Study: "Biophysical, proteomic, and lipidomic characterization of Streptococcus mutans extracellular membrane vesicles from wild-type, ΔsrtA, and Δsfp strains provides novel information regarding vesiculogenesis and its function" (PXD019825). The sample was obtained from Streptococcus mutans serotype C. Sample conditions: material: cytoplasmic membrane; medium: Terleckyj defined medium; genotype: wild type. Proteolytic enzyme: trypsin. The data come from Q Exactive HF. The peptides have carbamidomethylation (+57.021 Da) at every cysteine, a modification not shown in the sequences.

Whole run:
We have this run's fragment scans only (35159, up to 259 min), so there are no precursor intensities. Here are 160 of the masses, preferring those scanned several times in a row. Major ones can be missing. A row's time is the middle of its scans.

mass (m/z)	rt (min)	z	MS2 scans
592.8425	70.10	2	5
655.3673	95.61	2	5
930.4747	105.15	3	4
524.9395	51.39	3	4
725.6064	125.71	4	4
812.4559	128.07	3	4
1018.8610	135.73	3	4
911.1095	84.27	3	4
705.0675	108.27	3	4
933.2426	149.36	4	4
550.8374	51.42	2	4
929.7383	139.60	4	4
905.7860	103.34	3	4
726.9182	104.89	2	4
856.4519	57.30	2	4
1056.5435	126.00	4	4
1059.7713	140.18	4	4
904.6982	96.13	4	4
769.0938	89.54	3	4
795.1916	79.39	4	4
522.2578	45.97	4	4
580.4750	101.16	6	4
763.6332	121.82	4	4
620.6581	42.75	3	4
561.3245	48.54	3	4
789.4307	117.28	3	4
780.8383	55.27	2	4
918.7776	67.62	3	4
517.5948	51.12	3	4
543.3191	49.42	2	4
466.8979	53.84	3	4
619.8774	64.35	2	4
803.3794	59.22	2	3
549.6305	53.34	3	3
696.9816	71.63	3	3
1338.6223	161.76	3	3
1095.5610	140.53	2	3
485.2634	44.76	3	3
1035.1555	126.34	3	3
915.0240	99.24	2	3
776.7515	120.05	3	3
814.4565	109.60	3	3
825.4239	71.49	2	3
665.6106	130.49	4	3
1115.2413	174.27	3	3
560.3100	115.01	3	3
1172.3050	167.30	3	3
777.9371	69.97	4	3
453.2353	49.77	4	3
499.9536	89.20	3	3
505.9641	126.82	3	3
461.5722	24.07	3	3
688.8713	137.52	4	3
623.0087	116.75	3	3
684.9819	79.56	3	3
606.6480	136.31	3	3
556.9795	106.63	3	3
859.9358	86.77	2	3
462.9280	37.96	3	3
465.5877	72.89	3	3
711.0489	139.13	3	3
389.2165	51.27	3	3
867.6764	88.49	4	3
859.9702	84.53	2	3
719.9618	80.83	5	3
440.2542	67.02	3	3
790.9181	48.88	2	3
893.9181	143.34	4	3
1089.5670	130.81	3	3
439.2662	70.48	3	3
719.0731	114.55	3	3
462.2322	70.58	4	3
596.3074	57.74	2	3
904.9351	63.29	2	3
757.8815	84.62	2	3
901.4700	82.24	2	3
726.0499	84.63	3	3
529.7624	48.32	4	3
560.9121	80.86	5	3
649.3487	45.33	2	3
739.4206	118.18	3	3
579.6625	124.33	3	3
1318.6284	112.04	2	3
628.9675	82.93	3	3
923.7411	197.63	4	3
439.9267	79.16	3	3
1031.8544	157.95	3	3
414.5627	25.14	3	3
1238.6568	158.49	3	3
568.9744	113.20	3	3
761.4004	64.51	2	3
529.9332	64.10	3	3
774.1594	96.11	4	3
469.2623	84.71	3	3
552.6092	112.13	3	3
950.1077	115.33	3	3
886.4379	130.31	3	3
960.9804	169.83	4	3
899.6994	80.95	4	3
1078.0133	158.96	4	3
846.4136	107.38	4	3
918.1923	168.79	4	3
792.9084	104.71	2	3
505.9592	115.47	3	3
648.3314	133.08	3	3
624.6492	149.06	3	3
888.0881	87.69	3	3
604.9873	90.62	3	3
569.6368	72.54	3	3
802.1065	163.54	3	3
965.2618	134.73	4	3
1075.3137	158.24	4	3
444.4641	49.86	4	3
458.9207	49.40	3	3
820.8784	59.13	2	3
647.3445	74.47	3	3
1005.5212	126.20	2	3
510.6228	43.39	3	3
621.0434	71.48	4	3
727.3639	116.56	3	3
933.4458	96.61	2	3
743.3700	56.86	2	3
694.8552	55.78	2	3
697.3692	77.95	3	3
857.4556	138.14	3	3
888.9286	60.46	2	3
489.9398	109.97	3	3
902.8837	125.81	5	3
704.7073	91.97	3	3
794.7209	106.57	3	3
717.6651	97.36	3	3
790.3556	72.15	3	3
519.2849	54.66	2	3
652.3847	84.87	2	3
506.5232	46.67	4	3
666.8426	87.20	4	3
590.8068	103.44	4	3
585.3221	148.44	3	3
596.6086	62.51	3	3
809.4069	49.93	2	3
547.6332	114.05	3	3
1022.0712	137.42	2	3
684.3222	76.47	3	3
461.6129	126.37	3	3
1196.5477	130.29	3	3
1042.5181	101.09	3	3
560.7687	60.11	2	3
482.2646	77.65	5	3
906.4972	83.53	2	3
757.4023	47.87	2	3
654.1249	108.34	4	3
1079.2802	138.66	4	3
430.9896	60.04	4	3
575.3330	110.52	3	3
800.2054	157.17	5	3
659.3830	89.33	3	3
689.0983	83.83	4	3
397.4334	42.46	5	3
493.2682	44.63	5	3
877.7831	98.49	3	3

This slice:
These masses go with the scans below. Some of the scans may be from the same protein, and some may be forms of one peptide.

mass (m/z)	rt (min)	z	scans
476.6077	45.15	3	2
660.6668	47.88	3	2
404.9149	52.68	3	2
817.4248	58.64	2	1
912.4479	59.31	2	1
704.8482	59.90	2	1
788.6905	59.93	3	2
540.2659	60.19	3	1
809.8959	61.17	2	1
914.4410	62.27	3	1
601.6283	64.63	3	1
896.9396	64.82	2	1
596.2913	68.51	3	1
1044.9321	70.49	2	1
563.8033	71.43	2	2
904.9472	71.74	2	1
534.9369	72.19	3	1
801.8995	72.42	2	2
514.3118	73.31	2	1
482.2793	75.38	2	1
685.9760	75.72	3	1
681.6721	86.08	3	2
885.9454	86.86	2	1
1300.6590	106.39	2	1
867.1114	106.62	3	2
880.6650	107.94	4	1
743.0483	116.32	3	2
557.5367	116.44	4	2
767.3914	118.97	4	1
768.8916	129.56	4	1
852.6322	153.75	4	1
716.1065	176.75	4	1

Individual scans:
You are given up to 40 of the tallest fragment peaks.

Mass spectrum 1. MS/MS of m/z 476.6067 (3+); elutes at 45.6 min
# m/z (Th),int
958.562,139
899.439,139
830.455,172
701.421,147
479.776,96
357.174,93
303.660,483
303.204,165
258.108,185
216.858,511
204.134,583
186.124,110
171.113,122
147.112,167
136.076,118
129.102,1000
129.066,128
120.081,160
Assigned peaks: y1 +K (147.112), y2 +G (204.134), y3 +V (303.204), y7 (701.421), y8 +E (830.455), y9 +K (958.562), y9 2+ (479.776), b2 +IG (171.113), b9 (899.439), y1-H2O (129.102), y2-H2O (186.124), int(GAE) (258.108), int(GAEV) (357.174)
ID: IGAEVKEGDILVGK, 99%

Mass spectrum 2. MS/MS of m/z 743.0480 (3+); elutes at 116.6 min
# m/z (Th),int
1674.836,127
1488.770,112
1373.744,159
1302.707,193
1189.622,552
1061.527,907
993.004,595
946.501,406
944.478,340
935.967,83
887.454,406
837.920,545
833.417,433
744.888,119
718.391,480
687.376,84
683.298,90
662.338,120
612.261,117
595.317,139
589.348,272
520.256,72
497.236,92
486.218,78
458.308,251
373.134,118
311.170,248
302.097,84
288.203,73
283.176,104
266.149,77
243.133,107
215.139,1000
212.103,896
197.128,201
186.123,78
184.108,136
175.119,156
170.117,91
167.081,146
Assigned peaks: y1 +R (175.119), y2 +I (288.203), y4 +GI (458.308), y5 +M (589.348), y6 +E (718.391), y7 +D (833.417), y8 +L (946.501), y9 +D (1061.527), y10 +K (1189.622), y10 2+ (595.317), y11 +L (1302.707), y12 +A (1373.744), y12 2+ (687.376), y13 +D (1488.770), y13 2+ (744.888), y15 +GE (1674.836), y15 2+ (837.920), y16 2+ +V (887.454), y17 2+ +N (944.478), y18 2+ +P (993.004), y18 3+ (662.338), b2 +EI (243.133), y17-NH3 2+ (935.967), a2 (215.139), int(PN-CO) (184.108), int(PN) (212.103), int(GED) (302.097), int(PNV) (311.170), int(GEDA) (373.134), int(PNVGE) (497.236), int(PNVGED) (612.261)
ID: EIPNVGEDALKDLDEMGIIR, 99%

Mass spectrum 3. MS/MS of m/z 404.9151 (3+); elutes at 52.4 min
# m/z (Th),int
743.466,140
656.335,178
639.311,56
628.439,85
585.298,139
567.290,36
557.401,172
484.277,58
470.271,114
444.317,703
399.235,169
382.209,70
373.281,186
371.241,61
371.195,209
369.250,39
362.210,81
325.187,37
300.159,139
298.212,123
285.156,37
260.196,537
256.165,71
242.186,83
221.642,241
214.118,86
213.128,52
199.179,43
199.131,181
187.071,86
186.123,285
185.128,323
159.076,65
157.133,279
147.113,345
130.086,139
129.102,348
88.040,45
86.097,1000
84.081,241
Assigned peaks: y1 +K (147.113), y2 +L (260.196), y3 +I (373.281), y4 +A (444.317), y5 +I (557.401), y6 +A (628.439), y7 +D (743.466), b2 +GK (186.123), b4 +NV (399.235), b5 +A (470.271), b6 +D (585.298), b7 +A (656.335), y1-H2O (129.102), y1-NH3 (130.086), y2-H2O (242.186), b4-NH3 (382.209), b6-H2O (567.290), b7-NH3 (639.311), a4 (371.241), int(AI-CO) (157.133), int(AD-CO) (159.076), int(AI) (185.128), int(AD) (187.071), int(NV) (214.118), int(AIA) (256.165), int(NVA) (285.156), int(IAI) (298.212), int(AIAI) (369.250), int(ADAI) (371.195), immonium K-NH3 (84.081), immonium L/I (86.097), immonium D (88.040)
ID: GKNVADAIAILK, 99%

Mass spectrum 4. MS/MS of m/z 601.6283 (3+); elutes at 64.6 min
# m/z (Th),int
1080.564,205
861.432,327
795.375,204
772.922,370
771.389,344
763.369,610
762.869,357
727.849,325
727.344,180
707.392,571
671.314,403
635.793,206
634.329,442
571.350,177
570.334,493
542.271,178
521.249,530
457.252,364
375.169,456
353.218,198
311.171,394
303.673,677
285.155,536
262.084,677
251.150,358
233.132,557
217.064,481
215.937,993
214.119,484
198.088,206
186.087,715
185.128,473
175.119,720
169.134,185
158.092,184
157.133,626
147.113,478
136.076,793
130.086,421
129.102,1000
Assigned peaks: y1 +R (175.119), y5 (521.249), y6 +L (634.329), y7 +H (771.389), b2 +M(ox)N (262.084), b3 +I (375.169), y1-NH3 (158.092), y5-CH4SO (457.252), y6-CH4SO (570.334), y7-CH4SO (707.392), y10-CH4SO (1080.564), b2-CH4SO (198.088), b3-CH4SO (311.171)
ID: M(ox)NIGQVMELHLGM(ox)AAR, 90%

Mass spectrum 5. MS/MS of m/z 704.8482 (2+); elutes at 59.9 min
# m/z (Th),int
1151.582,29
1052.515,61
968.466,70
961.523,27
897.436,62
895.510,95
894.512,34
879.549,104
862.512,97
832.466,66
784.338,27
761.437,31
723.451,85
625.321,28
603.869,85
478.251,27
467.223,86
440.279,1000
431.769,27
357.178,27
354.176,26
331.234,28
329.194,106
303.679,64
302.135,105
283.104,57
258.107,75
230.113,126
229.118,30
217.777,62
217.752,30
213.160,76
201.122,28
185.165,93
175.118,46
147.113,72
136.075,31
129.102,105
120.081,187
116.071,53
Assigned peaks: y1 +R (175.118), y8 (1052.515), y9 +V (1151.582), b2 +QE (258.107), b3 +V (357.178), a2 (230.113), immonium Y (136.075)
ID: QEVNELSRYDR, 90%

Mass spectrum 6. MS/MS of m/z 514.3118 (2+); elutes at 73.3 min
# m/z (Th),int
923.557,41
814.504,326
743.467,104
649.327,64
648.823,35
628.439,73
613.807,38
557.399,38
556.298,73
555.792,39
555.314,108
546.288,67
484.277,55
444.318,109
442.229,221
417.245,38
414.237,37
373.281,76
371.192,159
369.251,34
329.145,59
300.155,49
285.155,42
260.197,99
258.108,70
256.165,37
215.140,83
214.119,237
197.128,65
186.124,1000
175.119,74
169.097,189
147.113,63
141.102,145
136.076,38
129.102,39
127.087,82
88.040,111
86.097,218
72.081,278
Compared with scan 3, this peptide measures about 185.11 Da lighter. Shared peaks include scan 3's y1, y2, y3, y4, y5, y6 and y7. Moved by the same mass: scan 3's b4 to 214.119 (b2 here), b5 to 285.155 (b3 here).
Assigned peaks: y1 +K (147.113), y2 +L (260.197), y3 +I (373.281), y4 +A (444.318), y5 +I (557.399), y6 +A (628.439), y7 +D (743.467), y8 +A (814.504), b2 +NV (214.119), b3 +A (285.155), y1-H2O (129.102), a2 (186.124), int(AIA) (256.165), int(ADA) (258.108), int(DAI) (300.155), int(AIAI) (369.251), int(ADAI) (371.192), immonium V (72.081), immonium L/I (86.097), immonium D (88.040)
ID: NVADAIAILK, 99%

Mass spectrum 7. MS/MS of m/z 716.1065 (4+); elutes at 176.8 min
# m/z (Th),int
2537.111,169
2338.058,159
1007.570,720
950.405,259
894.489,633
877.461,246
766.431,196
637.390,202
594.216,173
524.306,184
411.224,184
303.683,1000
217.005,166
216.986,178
Assigned peaks: y3 +TYK (411.224), y4 +L (524.306), y5 +I (637.390), y6 +E (766.431), y7 +Q (894.489), y8 +L (1007.570), b5 (594.216), b8 +VWA (950.405), y7-NH3 (877.461)
ID: FGEMEVWALEAYGASNVLQEILTYK, 90%

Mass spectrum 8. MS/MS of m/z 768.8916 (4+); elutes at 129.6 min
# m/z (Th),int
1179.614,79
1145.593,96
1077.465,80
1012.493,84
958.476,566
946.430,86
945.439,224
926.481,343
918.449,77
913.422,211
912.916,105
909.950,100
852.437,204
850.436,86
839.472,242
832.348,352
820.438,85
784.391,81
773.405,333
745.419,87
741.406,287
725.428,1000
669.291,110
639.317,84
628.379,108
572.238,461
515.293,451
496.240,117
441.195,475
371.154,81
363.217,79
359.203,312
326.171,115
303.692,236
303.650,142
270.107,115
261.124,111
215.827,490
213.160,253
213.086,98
Assigned peaks: y3 +PSR (359.203), y5 +GV (515.293), y6 +L (628.379), y7 +P (725.428), y7 2+ (363.217), y8 +N (839.472), y14 2+ (773.405), y16 2+ +GT (852.437), y17 2+ +D (909.950), y18 2+ +P (958.476), b2 +IV (213.160), b7 (784.391), y14-CH4SO 2+ (741.406), y16-CH4SO 2+ (820.438), y18-CH4SO 2+ (926.481), int(PD) (213.086), int(PY) (261.124), int(PDG) (270.107), int(PVE) (326.171), int(PDGT) (371.154), int(PVED) (441.195), int(PVEDM) (572.238), int(PVEDMP) (669.291)
ID: IVPVEDMPYLPDGTPVDIM(ox)LNPLGVPSR + a sodium ion in place of a proton (+21.982 Da) (site open), 40%

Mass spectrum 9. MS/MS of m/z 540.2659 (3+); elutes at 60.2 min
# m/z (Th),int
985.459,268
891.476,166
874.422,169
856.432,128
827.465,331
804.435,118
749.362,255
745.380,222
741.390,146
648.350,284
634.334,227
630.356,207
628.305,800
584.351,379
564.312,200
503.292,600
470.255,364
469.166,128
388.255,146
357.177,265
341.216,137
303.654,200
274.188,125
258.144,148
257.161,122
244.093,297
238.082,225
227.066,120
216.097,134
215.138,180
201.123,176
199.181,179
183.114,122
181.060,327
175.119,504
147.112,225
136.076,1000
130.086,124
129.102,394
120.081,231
Assigned peaks: y1 +R (175.119), y2 +V (274.188), y5 +NM(ox)L (648.350), y7 +GV (804.435), y8 +S (891.476), y2-NH3 (257.161), y5-CH4SO (584.351), b5-H2O (469.166)
ID: ANGDELQSGVNM(ox)LVR, 90%

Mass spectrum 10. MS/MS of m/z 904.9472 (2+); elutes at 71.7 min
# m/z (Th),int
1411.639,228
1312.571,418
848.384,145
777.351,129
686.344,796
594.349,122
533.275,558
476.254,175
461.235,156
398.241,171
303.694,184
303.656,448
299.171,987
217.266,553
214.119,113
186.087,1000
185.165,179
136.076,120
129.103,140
Assigned peaks: y4 (476.254), y5 +G (533.275), y7 +N(deam)E (777.351), y8 +A (848.384), y12 (1312.571), y13 +V (1411.639), b2 +AN (186.087), b3 +L (299.171), b4 +V (398.241), y1-H2O (129.103)
ID: ANLVVSETFAN(deam)EGPTMK, 85%

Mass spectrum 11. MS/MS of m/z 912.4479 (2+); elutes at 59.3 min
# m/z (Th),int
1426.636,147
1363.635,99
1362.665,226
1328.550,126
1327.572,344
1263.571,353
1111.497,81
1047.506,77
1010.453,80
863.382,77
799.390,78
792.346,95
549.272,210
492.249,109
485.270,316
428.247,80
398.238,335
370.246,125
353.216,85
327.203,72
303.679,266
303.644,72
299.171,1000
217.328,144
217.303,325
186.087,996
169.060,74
Compared with scan 10, this peptide measures about 15.00 Da heavier. Recurring here: scan 10's b2, b3 and b4. Moved by the same mass: that scan's y7 to 792.346, y8 to 863.382, y12 to 1327.572, y13 to 1426.636.
Assigned peaks: y4 (492.249), y5 +G (549.272), y7 +NE (792.346), y8 +A (863.382), y9 +F (1010.453), y10 +T (1111.497), y12 +SE (1327.572), y13 +V (1426.636), b2 +AN (186.087), b3 +L (299.171), b4 +V (398.238), y4-CH4SO (428.247), y5-CH4SO (485.270), y8-CH4SO (799.390), y10-CH4SO (1047.506), y12-CH4SO (1263.571), b2-NH3 (169.060)
ID: ANLVVSETFANEGPTM(ox)K, 99%

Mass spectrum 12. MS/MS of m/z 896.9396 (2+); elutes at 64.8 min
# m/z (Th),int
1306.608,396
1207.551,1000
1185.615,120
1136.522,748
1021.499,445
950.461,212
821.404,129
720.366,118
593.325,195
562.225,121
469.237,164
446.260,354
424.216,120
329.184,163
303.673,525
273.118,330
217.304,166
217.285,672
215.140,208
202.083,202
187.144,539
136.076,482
Assigned peaks: y4 (446.260), y5 +F (593.325), y7 +NN (821.404), y8 +E (950.461), y9 +A (1021.499), y10 +N(deam) (1136.522), y11 +A (1207.551), y12 +V (1306.608), b2 +TL (215.140), b3 +N (329.184), b5-H2O (469.237), a2 (187.144), int(NS) (202.083), int(NSA) (273.118)
ID: TLNSAVAN(deam)AENNFGLEK, 99%

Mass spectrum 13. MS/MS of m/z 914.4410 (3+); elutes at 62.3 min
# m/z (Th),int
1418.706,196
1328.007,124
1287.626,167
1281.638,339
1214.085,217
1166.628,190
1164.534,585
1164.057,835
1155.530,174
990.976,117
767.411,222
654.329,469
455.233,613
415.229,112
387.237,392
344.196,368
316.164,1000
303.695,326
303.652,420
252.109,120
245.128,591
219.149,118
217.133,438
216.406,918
Assigned peaks: y4 (455.233), y6 +AQ (654.329), y7 +I (767.411), y12 (1166.628), y13 +D (1281.638), y14 +H (1418.706), y19 2+ (990.976), b3 +APF (316.164), b4 +V (415.229), y23-NH3 2+ (1155.530), a4 (387.237), int(PF-CO) (217.133), int(PF) (245.128), int(HN) (252.109), int(PFV) (344.196)
ID: APFVGTGMEYQAAHDSGAAIIAQHNGK, 90%

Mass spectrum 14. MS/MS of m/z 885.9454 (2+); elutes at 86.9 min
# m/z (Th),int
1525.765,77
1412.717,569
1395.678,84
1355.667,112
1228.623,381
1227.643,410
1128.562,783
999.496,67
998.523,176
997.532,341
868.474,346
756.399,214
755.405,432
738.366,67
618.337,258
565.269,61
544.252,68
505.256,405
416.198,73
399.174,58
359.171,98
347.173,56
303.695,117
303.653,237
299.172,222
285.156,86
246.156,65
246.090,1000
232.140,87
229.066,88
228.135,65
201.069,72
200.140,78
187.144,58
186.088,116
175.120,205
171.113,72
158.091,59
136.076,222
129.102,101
Assigned peaks: y1 +R (175.120), y2 +A (246.156), y5 +GMA (505.256), y6 +L (618.337), y7 +H (755.405), y8 +L (868.474), y9 +E (997.532), y10 +M (1128.562), y11 +V (1227.643), y12 +Q (1355.667), y13 +G (1412.717), b2 +MN (246.090), b3 +I (359.171), b4 +G (416.198), b5 +Q (544.252), y1-NH3 (158.091), y7-NH3 (738.366), y13-NH3 (1395.678), b2-NH3 (229.066), b4-NH3 (399.174), int(IG) (171.113), int(GQ) (186.088), int(NI-CO) (200.140), int(NI) (228.135), int(NIG) (285.156), int(IGQ) (299.172)
ID: MNIGQVMELHLGMAAR, 99%

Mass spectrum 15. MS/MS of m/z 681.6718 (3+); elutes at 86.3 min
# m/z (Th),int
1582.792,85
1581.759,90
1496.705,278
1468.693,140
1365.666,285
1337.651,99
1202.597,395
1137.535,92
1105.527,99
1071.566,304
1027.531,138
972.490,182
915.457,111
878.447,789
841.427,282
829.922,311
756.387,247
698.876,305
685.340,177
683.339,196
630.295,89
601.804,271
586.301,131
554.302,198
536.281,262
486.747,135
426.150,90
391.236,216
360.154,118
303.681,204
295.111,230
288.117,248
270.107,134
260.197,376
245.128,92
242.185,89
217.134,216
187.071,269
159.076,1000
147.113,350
Assigned peaks: y1 +K (147.113), y2 +I (260.197), y3 +M (391.236), y4 +Y (554.302), y5 +M (685.340), y7 +GV (841.427), y9 +SV (1027.531), y12 2+ +NRV (698.876), y13 2+ +D (756.387), y14 2+ +F (829.922), y15 2+ +P (878.447), b2 +TG (159.076), b3 +E (288.117), b12 2+ (630.295), y2-H2O (242.185), b3-H2O (270.107), int(GE) (187.071), int(PF-CO) (217.134), int(PF) (245.128), int(MY) (295.111), int(PFD) (360.154), int(MYM) (426.150)
ID: TGEPFDNRVSVGVMYMIK, 99%

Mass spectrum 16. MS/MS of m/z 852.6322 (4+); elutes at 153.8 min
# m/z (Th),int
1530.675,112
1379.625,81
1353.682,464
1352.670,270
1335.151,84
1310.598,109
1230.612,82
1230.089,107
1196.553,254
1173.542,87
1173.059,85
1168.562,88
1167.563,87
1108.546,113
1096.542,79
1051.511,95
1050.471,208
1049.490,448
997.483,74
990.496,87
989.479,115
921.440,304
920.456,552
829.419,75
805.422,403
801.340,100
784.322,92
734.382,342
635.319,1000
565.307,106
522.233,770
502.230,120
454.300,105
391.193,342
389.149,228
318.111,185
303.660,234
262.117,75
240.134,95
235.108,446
Assigned peaks: y3 +SER (391.193), y4 +M (522.233), y5 +I (635.319), y6 +V (734.382), y7 +A (805.422), y8 +D (920.456), y9 +E (1049.490), y10 +F (1196.553), y11 +N (1310.598), y13 +GY (1530.675), b3 +GEM (318.111), b4 +A (389.149), b5 +L (502.230), b8 +GQN (801.340), b10 +PV (997.483), b11 +V (1096.542), b12 +A (1167.563), b8-NH3 (784.322), int(AY) (235.108), int(NF) (262.117), b12 iso1 (1168.562)
ID: GEMALGQNPVVAYMTWEGYNFEDAVIMSER, 90%

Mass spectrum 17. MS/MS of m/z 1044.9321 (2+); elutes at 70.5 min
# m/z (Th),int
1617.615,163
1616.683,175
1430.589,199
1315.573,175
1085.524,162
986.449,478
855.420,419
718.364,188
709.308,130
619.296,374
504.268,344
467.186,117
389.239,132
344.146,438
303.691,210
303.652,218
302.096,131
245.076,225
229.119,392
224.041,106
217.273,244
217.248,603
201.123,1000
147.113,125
Assigned peaks: y1 +K (147.113), y3 +LE (389.239), y4 +D (504.268), y5 +D (619.296), y6 +V (718.364), y7 +H (855.420), y8 +M (986.449), y9 +V (1085.524), y11 +DD (1315.573), y12 +D (1430.589), y14 +GE (1616.683), b2 +DL (229.119), b3 +D (344.146), a2 (201.123), int(DE) (245.076), int(DEG) (302.096), int(HVDD) (467.186)
ID: DLDEGEDDDVMHVDDLEK, 99%

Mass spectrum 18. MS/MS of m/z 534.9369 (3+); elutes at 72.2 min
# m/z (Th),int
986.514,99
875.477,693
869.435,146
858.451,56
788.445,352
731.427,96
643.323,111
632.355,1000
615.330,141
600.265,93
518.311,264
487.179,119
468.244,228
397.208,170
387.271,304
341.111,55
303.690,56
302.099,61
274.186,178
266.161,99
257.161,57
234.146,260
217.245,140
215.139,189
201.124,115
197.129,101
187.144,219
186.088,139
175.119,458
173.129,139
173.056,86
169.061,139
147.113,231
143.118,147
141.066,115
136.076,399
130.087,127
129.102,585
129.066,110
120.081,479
Relative to scan 9, the neutral mass is about 15.99 Da lighter. Shared peaks include scan 9's y1 and y2. Shifted by that mass: scan 9's y5 to 632.355, y7 to 788.445, y8 to 875.477.
Assigned peaks: y1 +R (175.119), y2 +V (274.186), y3 +L (387.271), y4 +M (518.311), y5 +N (632.355), y6 +V (731.427), y7 +G (788.445), y8 +S (875.477), b2 +AN (186.088), b5 +GDE (487.179), b6 +L (600.265), y2-NH3 (257.161), y5-NH3 (615.330), y8-NH3 (858.451), y9-NH3 (986.514), b2-NH3 (169.061), b4-NH3 (341.111), int(GD) (173.056), int(GDE) (302.099)
ID: ANGDELQSGVNMLVR, 99%

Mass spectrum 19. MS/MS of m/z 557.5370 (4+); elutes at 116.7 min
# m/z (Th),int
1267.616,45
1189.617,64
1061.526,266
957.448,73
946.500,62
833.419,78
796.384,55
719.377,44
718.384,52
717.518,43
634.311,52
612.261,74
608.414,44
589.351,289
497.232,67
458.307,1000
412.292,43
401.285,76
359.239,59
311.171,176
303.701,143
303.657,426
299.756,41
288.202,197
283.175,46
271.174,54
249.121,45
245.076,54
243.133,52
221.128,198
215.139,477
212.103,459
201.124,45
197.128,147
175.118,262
Same neutral mass as scan 2, at another charge and at about the same time. Recurring here: scan 2's y2, y4, y5, y6, y7, y8, y9 and y10.
Assigned peaks: y1 +R (175.118), y2 +I (288.202), y3 +I (401.285), y4 +G (458.307), y5 +M (589.351), y6 +E (718.384), y7 +D (833.419), y8 +L (946.500), y9 +D (1061.526), y10 +K (1189.617), b2 +EI (243.133), y2-NH3 (271.174), a2 (215.139), int(PN) (212.103), int(ED) (245.076), int(PNV) (311.171), int(PNVGE) (497.232), int(PNVGED) (612.261)
ID: EIPNVGEDALKDLDEMGIIR, 99%

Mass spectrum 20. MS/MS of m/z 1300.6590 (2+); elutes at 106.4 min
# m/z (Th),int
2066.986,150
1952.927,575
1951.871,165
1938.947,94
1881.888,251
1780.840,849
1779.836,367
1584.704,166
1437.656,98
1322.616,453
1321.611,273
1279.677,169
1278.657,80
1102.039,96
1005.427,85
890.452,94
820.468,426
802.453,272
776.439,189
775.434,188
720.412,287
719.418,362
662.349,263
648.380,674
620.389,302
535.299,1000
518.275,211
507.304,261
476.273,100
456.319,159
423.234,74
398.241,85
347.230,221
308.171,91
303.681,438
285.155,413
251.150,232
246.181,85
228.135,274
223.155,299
Assigned peaks: y2 +VK (246.181), y3 +T (347.230), y4 +E (476.273), y5 +W (662.349), y6 +L (775.434), y7 +D (890.452), y12 (1321.611), y16 (1779.836), b2 +NL (228.135), b3 +G (285.155), b4 +I (398.241), b5 +H (535.299), b6 +I (648.380), b7 +A (719.418), b8 +T (820.468), b5-NH3 (518.275), b8-H2O (802.453), a5 (507.304), a6 (620.389), int(IH-CO) (223.155), int(IH) (251.150), int(GIH) (308.171), int(HIAT) (423.234), y6 iso1 (776.439), y12 iso1 (1322.616), y16 iso1 (1780.840)
ID: NLGIHIATPVFDGATSDDLWETVK isolated at M+1, 99%

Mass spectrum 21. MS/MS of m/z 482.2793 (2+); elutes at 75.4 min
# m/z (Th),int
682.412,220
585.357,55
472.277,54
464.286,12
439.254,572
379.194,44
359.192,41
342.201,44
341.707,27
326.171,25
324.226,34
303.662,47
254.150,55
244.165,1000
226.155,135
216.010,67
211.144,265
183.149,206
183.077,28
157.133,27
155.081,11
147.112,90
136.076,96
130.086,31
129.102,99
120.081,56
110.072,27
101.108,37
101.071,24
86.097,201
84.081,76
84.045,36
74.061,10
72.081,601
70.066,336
Assigned peaks: y1 +K (147.112), y2 +P (244.165), y3 +D (359.192), y4 +I (472.277), y5 +L (585.357), y6 +P (682.412), y6 2+ (341.707), b2 +(pyro)-QA (183.077), b4 +VP (379.194), y1-H2O (129.102), y1-NH3 (130.086), y2-H2O (226.155), a1 (84.045), a2 (155.081), a3 (254.150), int(PL-CO) (183.149), int(PL) (211.144), int(PLI) (324.226), int(IDP) (326.171), int(LID) (342.201), int(PLID) (439.254), immonium P (70.066), immonium V (72.081), immonium K-NH3 (84.081), immonium L/I (86.097), immonium Q (101.071), immonium K (101.108)
ID: (pyro)-QAVPLIDPK, 99%

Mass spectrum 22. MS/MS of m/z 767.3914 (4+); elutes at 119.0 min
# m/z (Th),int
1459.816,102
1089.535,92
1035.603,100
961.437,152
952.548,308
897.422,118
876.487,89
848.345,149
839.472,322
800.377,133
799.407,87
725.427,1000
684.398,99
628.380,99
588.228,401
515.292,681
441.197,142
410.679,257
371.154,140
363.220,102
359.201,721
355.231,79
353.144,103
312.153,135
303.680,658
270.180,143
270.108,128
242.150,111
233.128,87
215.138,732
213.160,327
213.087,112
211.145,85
Assigned peaks: y3 +PSR (359.201), y5 +GV (515.292), y6 +L (628.380), y7 +P (725.427), y7 2+ (363.220), y8 +N (839.472), y9 +L (952.548), b2 +IV (213.160), b7 (800.377), b8 +P (897.422), y14-CH4SO (1459.816), int(LP) (211.145), int(PD) (213.087), int(PDG) (270.108), int(LGV) (270.180), int(PVD) (312.153), int(PDGT) (371.154), int(PVED) (441.197), int(PVEDM(ox)) (588.228)
ID: IVPVEDM(ox)PYLPDGTPVDIM(ox)LNPLGVPSR, 90%

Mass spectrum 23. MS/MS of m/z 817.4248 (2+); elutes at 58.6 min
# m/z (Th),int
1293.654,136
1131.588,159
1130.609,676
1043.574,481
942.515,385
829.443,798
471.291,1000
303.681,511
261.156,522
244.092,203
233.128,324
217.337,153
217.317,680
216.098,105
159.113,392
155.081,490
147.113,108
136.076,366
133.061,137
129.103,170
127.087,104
Assigned peaks: y1 +K (147.113), y3 +GG (261.156), y5 +PL (471.291), y8 +TQQ(deam) (829.443), y10 +TI (1043.574), y11 +S (1130.609), y1-H2O (129.103), a2 (159.113), int(GP-CO) (127.087), int(GP) (155.081), immonium Y (136.076)
ID: SVGPYSTITQQ(deam)PLGGK, 55%; alternatively SVGPYSTITQ(deam)QPLGGK, 45%
Too few site-determining ions to place the modification firmly.

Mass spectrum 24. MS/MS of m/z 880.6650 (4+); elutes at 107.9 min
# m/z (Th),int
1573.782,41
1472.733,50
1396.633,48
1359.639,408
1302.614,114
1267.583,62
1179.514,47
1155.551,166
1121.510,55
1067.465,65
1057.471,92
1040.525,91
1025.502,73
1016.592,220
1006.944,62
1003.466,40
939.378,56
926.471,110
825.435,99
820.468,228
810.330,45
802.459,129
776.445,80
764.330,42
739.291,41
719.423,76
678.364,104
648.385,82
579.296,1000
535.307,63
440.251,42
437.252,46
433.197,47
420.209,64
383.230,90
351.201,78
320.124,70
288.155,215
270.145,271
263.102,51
Assigned peaks: y4 (420.209), y7 +GM(ox)D (739.291), y8 +A (810.330), y9 +E (939.378), y10 +K (1067.465), y12 +TV (1267.583), y13 +E (1396.633), y18 2+ (1006.944), y19 2+ +T (1057.471), y21 2+ +GA (1121.510), b5 (535.307), b6 +I (648.385), b7 +A (719.423), b8 +T (820.468), b10 +PV (1016.592), y10-CH4SO (1003.466), b8-H2O (802.459), int(ATP) (270.145), int(FDG) (320.124), int(IATP) (383.230)
ID: NLGIHIATPVFDGATSDDLWETVKEAGM(ox)DSDAK, 90%
Probable co-eluting peptide: SVTIGFDNTFVPMGFK, charge 2, m/z 880.43; its peaks: b3 (288.155), y3 (351.201), y5 (579.296), y6 (678.364), y7 (825.435), y9 (1040.525), y10 (1155.551), y12 (1359.639), y13 (1472.733), y14 (1573.782)

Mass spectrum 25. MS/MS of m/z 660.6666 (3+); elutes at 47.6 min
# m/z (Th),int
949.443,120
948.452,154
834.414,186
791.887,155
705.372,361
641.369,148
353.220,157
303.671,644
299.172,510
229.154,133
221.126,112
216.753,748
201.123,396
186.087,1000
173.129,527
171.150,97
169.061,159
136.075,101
Relative to scan 11, this peptide measures about 156.10 Da heavier. Shared peaks include that scan's b2 and b3. Shifted by that mass: that scan's y5 to 705.372 (y6 here), y7 to 948.452 (y8 here).
Assigned peaks: y6 (705.372), y7 +E (834.414), y8 +N (948.452), y14 2+ (791.887), b2 +AN (186.087), b3 +L (299.172), y6-CH4SO (641.369), b2-NH3 (169.061)
ID: ANLVVSETFANEGPTM(ox)KR, 90%

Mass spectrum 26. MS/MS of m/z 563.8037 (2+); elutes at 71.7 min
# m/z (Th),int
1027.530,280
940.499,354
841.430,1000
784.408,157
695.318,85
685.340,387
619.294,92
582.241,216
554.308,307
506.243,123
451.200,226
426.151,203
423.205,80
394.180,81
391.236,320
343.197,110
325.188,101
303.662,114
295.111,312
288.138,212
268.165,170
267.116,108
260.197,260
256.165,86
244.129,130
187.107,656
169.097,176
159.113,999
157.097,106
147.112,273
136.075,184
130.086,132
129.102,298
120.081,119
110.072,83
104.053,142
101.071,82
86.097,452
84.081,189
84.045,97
Compared with scan 15, the neutral mass is about 916.40 Da lighter. Shared peaks include that scan's y1, y2, y3, y5, y7 and y9.
Assigned peaks: y1 +K (147.112), y2 +I (260.197), y3 +M (391.236), y5 +MY (685.340), y6 +V (784.408), y7 +G (841.430), y8 +V (940.499), y9 +S (1027.530), b2 +VS (187.107), b4 +VG (343.197), y1-H2O (129.102), y1-NH3 (130.086), b2-H2O (169.097), b3-H2O (268.165), b4-H2O (325.188), a2 (159.113), int(VG) (157.097), int(SVG) (244.129), int(VGV) (256.165), int(MY-CO) (267.116), int(GVM) (288.138), int(MY) (295.111), int(VMY) (394.180), int(MYM) (426.151), int(GVMY) (451.200), immonium K-NH3 (84.081), immonium L/I (86.097), immonium M (104.053), immonium Y (136.075)
ID: VSVGVMYMIK, 99%

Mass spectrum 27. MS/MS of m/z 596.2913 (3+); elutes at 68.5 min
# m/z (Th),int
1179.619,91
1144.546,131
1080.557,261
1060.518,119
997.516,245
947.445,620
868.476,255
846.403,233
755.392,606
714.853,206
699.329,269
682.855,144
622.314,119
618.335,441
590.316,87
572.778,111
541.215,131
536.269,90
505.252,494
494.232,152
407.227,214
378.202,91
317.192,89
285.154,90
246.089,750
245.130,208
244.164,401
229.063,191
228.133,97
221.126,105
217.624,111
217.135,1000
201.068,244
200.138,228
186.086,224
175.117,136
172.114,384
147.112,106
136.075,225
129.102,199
Compared with scan 14, the neutral mass is about 15.98 Da heavier. The peaks in common include scan 14's b2, y1, y5, y6, y7, y8 and y9. Shifted by that mass: that scan's y10 to 1144.546.
Assigned peaks: y1 +R (175.117), y3 +AA (317.192), y5 +GM (505.252), y6 +L (618.335), y7 +H (755.392), y7 2+ (378.202), y8 +L (868.476), y9 +E (997.516), y10 +M(ox) (1144.546), y10 2+ (572.778), y11 2+ +V (622.314), y13 2+ +GQ (714.853), b2 +MN (246.089), y10-CH4SO (1080.557), y11-CH4SO (1179.619), y11-CH4SO 2+ (590.316), y13-CH4SO 2+ (682.855), b2-NH3 (229.063), int(NIG) (285.154)
ID: MNIGQVM(ox)ELHLGMAAR, 90%

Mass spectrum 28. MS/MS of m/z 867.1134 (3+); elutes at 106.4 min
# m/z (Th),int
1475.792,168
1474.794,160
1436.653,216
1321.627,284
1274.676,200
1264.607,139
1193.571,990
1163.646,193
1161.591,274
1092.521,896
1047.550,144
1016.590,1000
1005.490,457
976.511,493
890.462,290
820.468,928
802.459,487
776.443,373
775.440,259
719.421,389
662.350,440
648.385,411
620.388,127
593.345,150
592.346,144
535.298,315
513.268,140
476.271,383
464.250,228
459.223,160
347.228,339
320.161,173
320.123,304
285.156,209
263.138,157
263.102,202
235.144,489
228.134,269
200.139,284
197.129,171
Against scan 24, the neutral mass is about 920.31 Da lighter. The peaks in common include that scan's b5, b6, b7, b8 and b10.
Assigned peaks: y3 +TVK (347.228), y4 +E (476.271), y5 +W (662.350), y6 +L (775.440), y7 +D (890.462), y8 +D (1005.490), y9 +S (1092.521), y10 +T (1193.571), y11 +A (1264.607), y12 +G (1321.627), y13 +D (1436.653), b2 +NL (228.134), b3 +G (285.156), b5 +IH (535.298), b6 +I (648.385), b7 +A (719.421), b8 +T (820.468), b10 +PV (1016.590), b8-H2O (802.459), a2 (200.139), a6 (620.388), int(PV) (197.129), int(FD) (263.102), int(FDG) (320.123), int(PVFD) (459.223)
ID: NLGIHIATPVFDGATSDDLWETVK, 90%

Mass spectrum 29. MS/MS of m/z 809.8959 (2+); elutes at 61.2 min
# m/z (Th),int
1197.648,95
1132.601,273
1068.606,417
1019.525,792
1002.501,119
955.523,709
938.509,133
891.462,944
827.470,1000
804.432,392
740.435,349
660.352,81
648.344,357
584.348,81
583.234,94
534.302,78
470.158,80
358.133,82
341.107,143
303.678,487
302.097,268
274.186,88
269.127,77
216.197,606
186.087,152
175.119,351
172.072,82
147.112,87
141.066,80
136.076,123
The same neutral mass as scan 9, at another charge. Recurring here: scan 9's y1, y2, y5, y7 and y8.
Assigned peaks: y1 +R (175.119), y2 +V (274.186), y4 +M(ox)L (534.302), y5 +N (648.344), y7 +GV (804.432), y8 +S (891.462), y9 +Q (1019.525), y10 +L (1132.601), b2 +AN (186.087), b4 +GD (358.133), y5-CH4SO (584.348), y7-CH4SO (740.435), y8-CH4SO (827.470), y9-CH4SO (955.523), y9-NH3 (1002.501), y10-CH4SO (1068.606), y11-CH4SO (1197.648), b4-NH3 (341.107), b6-NH3 (583.234), int(GDE) (302.097)
ID: ANGDELQSGVNM(ox)LVR, 99%

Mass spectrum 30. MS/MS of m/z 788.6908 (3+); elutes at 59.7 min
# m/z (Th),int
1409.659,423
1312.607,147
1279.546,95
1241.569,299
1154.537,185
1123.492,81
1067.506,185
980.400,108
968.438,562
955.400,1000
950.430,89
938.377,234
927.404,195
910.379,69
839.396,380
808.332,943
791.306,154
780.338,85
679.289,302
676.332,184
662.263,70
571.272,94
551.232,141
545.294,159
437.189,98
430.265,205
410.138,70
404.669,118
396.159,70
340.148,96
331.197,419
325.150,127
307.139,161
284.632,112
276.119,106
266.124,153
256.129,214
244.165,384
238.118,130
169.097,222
Assigned peaks: y2 +PK (244.165), y3 +S (331.197), y4 +V (430.265), y5 +D (545.294), y6 +M (676.332), y7 +Y (839.396), y8 +E (968.438), y9 +V (1067.506), y10 +S (1154.537), y11 +S (1241.569), y12 +A (1312.607), y13 +P (1409.659), b2 +HQ (266.124), b4 +GN (437.189), b5 +N (551.232), b5 2+ (276.119), b6 +Q (679.289), b6 2+ (340.148), b7 +E (808.332), b7 2+ (404.669), b8 +F (955.400), b10 +PA (1123.492), b16 2+ (910.379), y8-H2O (950.430), b6-NH3 (662.263), b7-NH3 (791.306), b7-NH3 2+ (396.159), b8-NH3 (938.377), b12-H2O (1279.546), a7 (780.338), a8 (927.404), int(PA) (169.097), int(PAS-H2O) (238.118), int(PAS) (256.129), int(YMD) (410.138), int(PASSVE) (571.272)
ID: HQGNNQEFPASSVEYMDVSPK, 99%

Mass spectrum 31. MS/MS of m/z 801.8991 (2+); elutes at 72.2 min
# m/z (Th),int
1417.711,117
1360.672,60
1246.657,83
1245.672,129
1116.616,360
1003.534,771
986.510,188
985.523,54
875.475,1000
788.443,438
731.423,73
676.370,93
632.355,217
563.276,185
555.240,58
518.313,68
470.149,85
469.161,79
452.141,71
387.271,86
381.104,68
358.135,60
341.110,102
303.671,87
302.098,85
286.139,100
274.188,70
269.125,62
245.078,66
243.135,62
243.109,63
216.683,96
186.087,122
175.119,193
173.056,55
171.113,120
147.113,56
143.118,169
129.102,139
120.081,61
The same neutral mass as scan 18, at another charge and at about the same time. Recurring here: scan 18's y1, y2, y3, y4, y5, y6, y7 and y8.
Assigned peaks: y1 +R (175.119), y2 +V (274.188), y3 +L (387.271), y4 +M (518.313), y5 +N (632.355), y6 +V (731.423), y7 +G (788.443), y8 +S (875.475), y9 +Q (1003.534), y10 +L (1116.616), y11 +E (1245.672), y13 +GD (1417.711), b2 +AN (186.087), b3 +G (243.109), b4 +D (358.135), y9-H2O (985.523), y9-NH3 (986.510), b4-NH3 (341.110), b5-NH3 (470.149), int(GD) (173.056), int(EL) (243.135), int(DE) (245.078), int(GDE) (302.098)
ID: ANGDELQSGVNMLVR, 99%

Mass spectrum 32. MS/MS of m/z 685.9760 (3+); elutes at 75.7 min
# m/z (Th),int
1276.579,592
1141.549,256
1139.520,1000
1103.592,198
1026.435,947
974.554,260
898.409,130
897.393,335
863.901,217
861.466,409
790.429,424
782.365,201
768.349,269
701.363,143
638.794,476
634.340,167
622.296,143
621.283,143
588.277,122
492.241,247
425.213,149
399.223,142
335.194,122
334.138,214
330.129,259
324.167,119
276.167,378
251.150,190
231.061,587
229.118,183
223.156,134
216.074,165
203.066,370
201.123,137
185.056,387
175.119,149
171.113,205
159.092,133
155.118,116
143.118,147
Assigned peaks: y1 +R (175.119), y2 +T (276.167), y4 +SE (492.241), y5 +E (621.283), y6 +F (768.349), y7 +E (897.393), y8 +E (1026.435), y9 +L (1139.520), y10 +H (1276.579), y10 2+ (638.794), y13 2+ +TSV (782.365), y14 2+ +Y (863.901), b2 +DD (231.061), b3 +V (330.129), a2 (203.066), int(HL-CO) (223.156), int(HL) (251.150), int(SVH) (324.167), int(TSVH) (425.213)
ID: DDVYTSVHLEEFESETR, 99%
Probable co-eluting peptide: AVVELAGVADITSK, charge 2, m/z 686.89; its peaks: b2 (171.113), y3 (335.194), b4 (399.223), y6 (634.340), y8 (790.429), y9 (861.466), y10 (974.554), y11 (1103.592)

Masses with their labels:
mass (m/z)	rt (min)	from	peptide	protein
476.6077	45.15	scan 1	IGAEVKEGDILVGK	rpoB
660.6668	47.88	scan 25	ANLVVSETFANEGPTM(ox)KR	rplV
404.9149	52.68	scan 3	GKNVADAIAILK	rplV
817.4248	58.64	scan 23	SVGPYSTITQQ(deam)PLGGK (site uncertain)	rpoB
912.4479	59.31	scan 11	ANLVVSETFANEGPTM(ox)K	rplV
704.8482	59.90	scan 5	QEVNELSRYDR	ftsL
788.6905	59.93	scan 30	HQGNNQEFPASSVEYMDVSPK	rpoB
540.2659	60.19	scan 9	ANGDELQSGVNM(ox)LVR	rpoB
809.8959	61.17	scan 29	ANGDELQSGVNM(ox)LVR	rpoB
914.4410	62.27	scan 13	APFVGTGMEYQAAHDSGAAIIAQHNGK	rpoB
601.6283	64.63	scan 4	M(ox)NIGQVMELHLGM(ox)AAR	rpoB
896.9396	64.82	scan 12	TLNSAVAN(deam)AENNFGLEK	rplV
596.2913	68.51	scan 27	MNIGQVM(ox)ELHLGMAAR	rpoB
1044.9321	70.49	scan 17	DLDEGEDDDVMHVDDLEK	rpoB
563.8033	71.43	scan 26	VSVGVMYMIK	rpoB
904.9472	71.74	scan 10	ANLVVSETFAN(deam)EGPTMK	rplV
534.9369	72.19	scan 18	ANGDELQSGVNMLVR	rpoB
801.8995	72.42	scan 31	ANGDELQSGVNMLVR	rpoB
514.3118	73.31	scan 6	NVADAIAILK	rplV
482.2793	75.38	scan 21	(pyro)-QAVPLIDPK	rpoB
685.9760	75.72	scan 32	DDVYTSVHLEEFESETR	rpoB
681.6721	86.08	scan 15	TGEPFDNRVSVGVMYMIK	rpoB
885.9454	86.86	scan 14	MNIGQVMELHLGMAAR	rpoB
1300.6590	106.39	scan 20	NLGIHIATPVFDGATSDDLWETVK isolated at M+1	rpoB
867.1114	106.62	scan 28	NLGIHIATPVFDGATSDDLWETVK	rpoB
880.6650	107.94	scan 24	NLGIHIATPVFDGATSDDLWETVKEAGM(ox)DSDAK	rpoB
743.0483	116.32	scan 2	EIPNVGEDALKDLDEMGIIR	rpoB
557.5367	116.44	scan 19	EIPNVGEDALKDLDEMGIIR	rpoB
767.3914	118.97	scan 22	IVPVEDM(ox)PYLPDGTPVDIM(ox)LNPLGVPSR	rpoB
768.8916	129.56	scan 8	IVPVEDMPYLPDGTPVDIM(ox)LNPLGVPSR with a sodium ion in place of a proton (+21.982 Da); the site is not settled (only a guess)	rpoB, if the peptide is right
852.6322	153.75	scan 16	GEMALGQNPVVAYMTWEGYNFEDAVIMSER	rpoB
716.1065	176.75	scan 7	FGEMEVWALEAYGASNVLQEILTYK	rpoB

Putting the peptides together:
- Scans 1, 2, 4, 7, 9, 13, 14, 15, 16, 17, 18, 19, 20, 21, 22, 23, 24, 26, 27, 28, 29, 30, 31 and 32: 17 peptides of DNA-directed RNA polymerase subunit beta (rpoB, Q8DS46). These scans cover residues 600-620, 650-685, 747-776, 780-796, 808-841, 892-906, 934-1010, 1018-1035, 1048-1063, 1071-1095 and 1152-1169 of its 1187 residues. Scan 8 may belong here too.
- Scans 3, 6, 10, 11, 12 and 25: 5 peptides of Large ribosomal subunit protein uL22 (rplV, Q8DS19). These scans cover residues 30-41 and 54-88 of its 114 residues.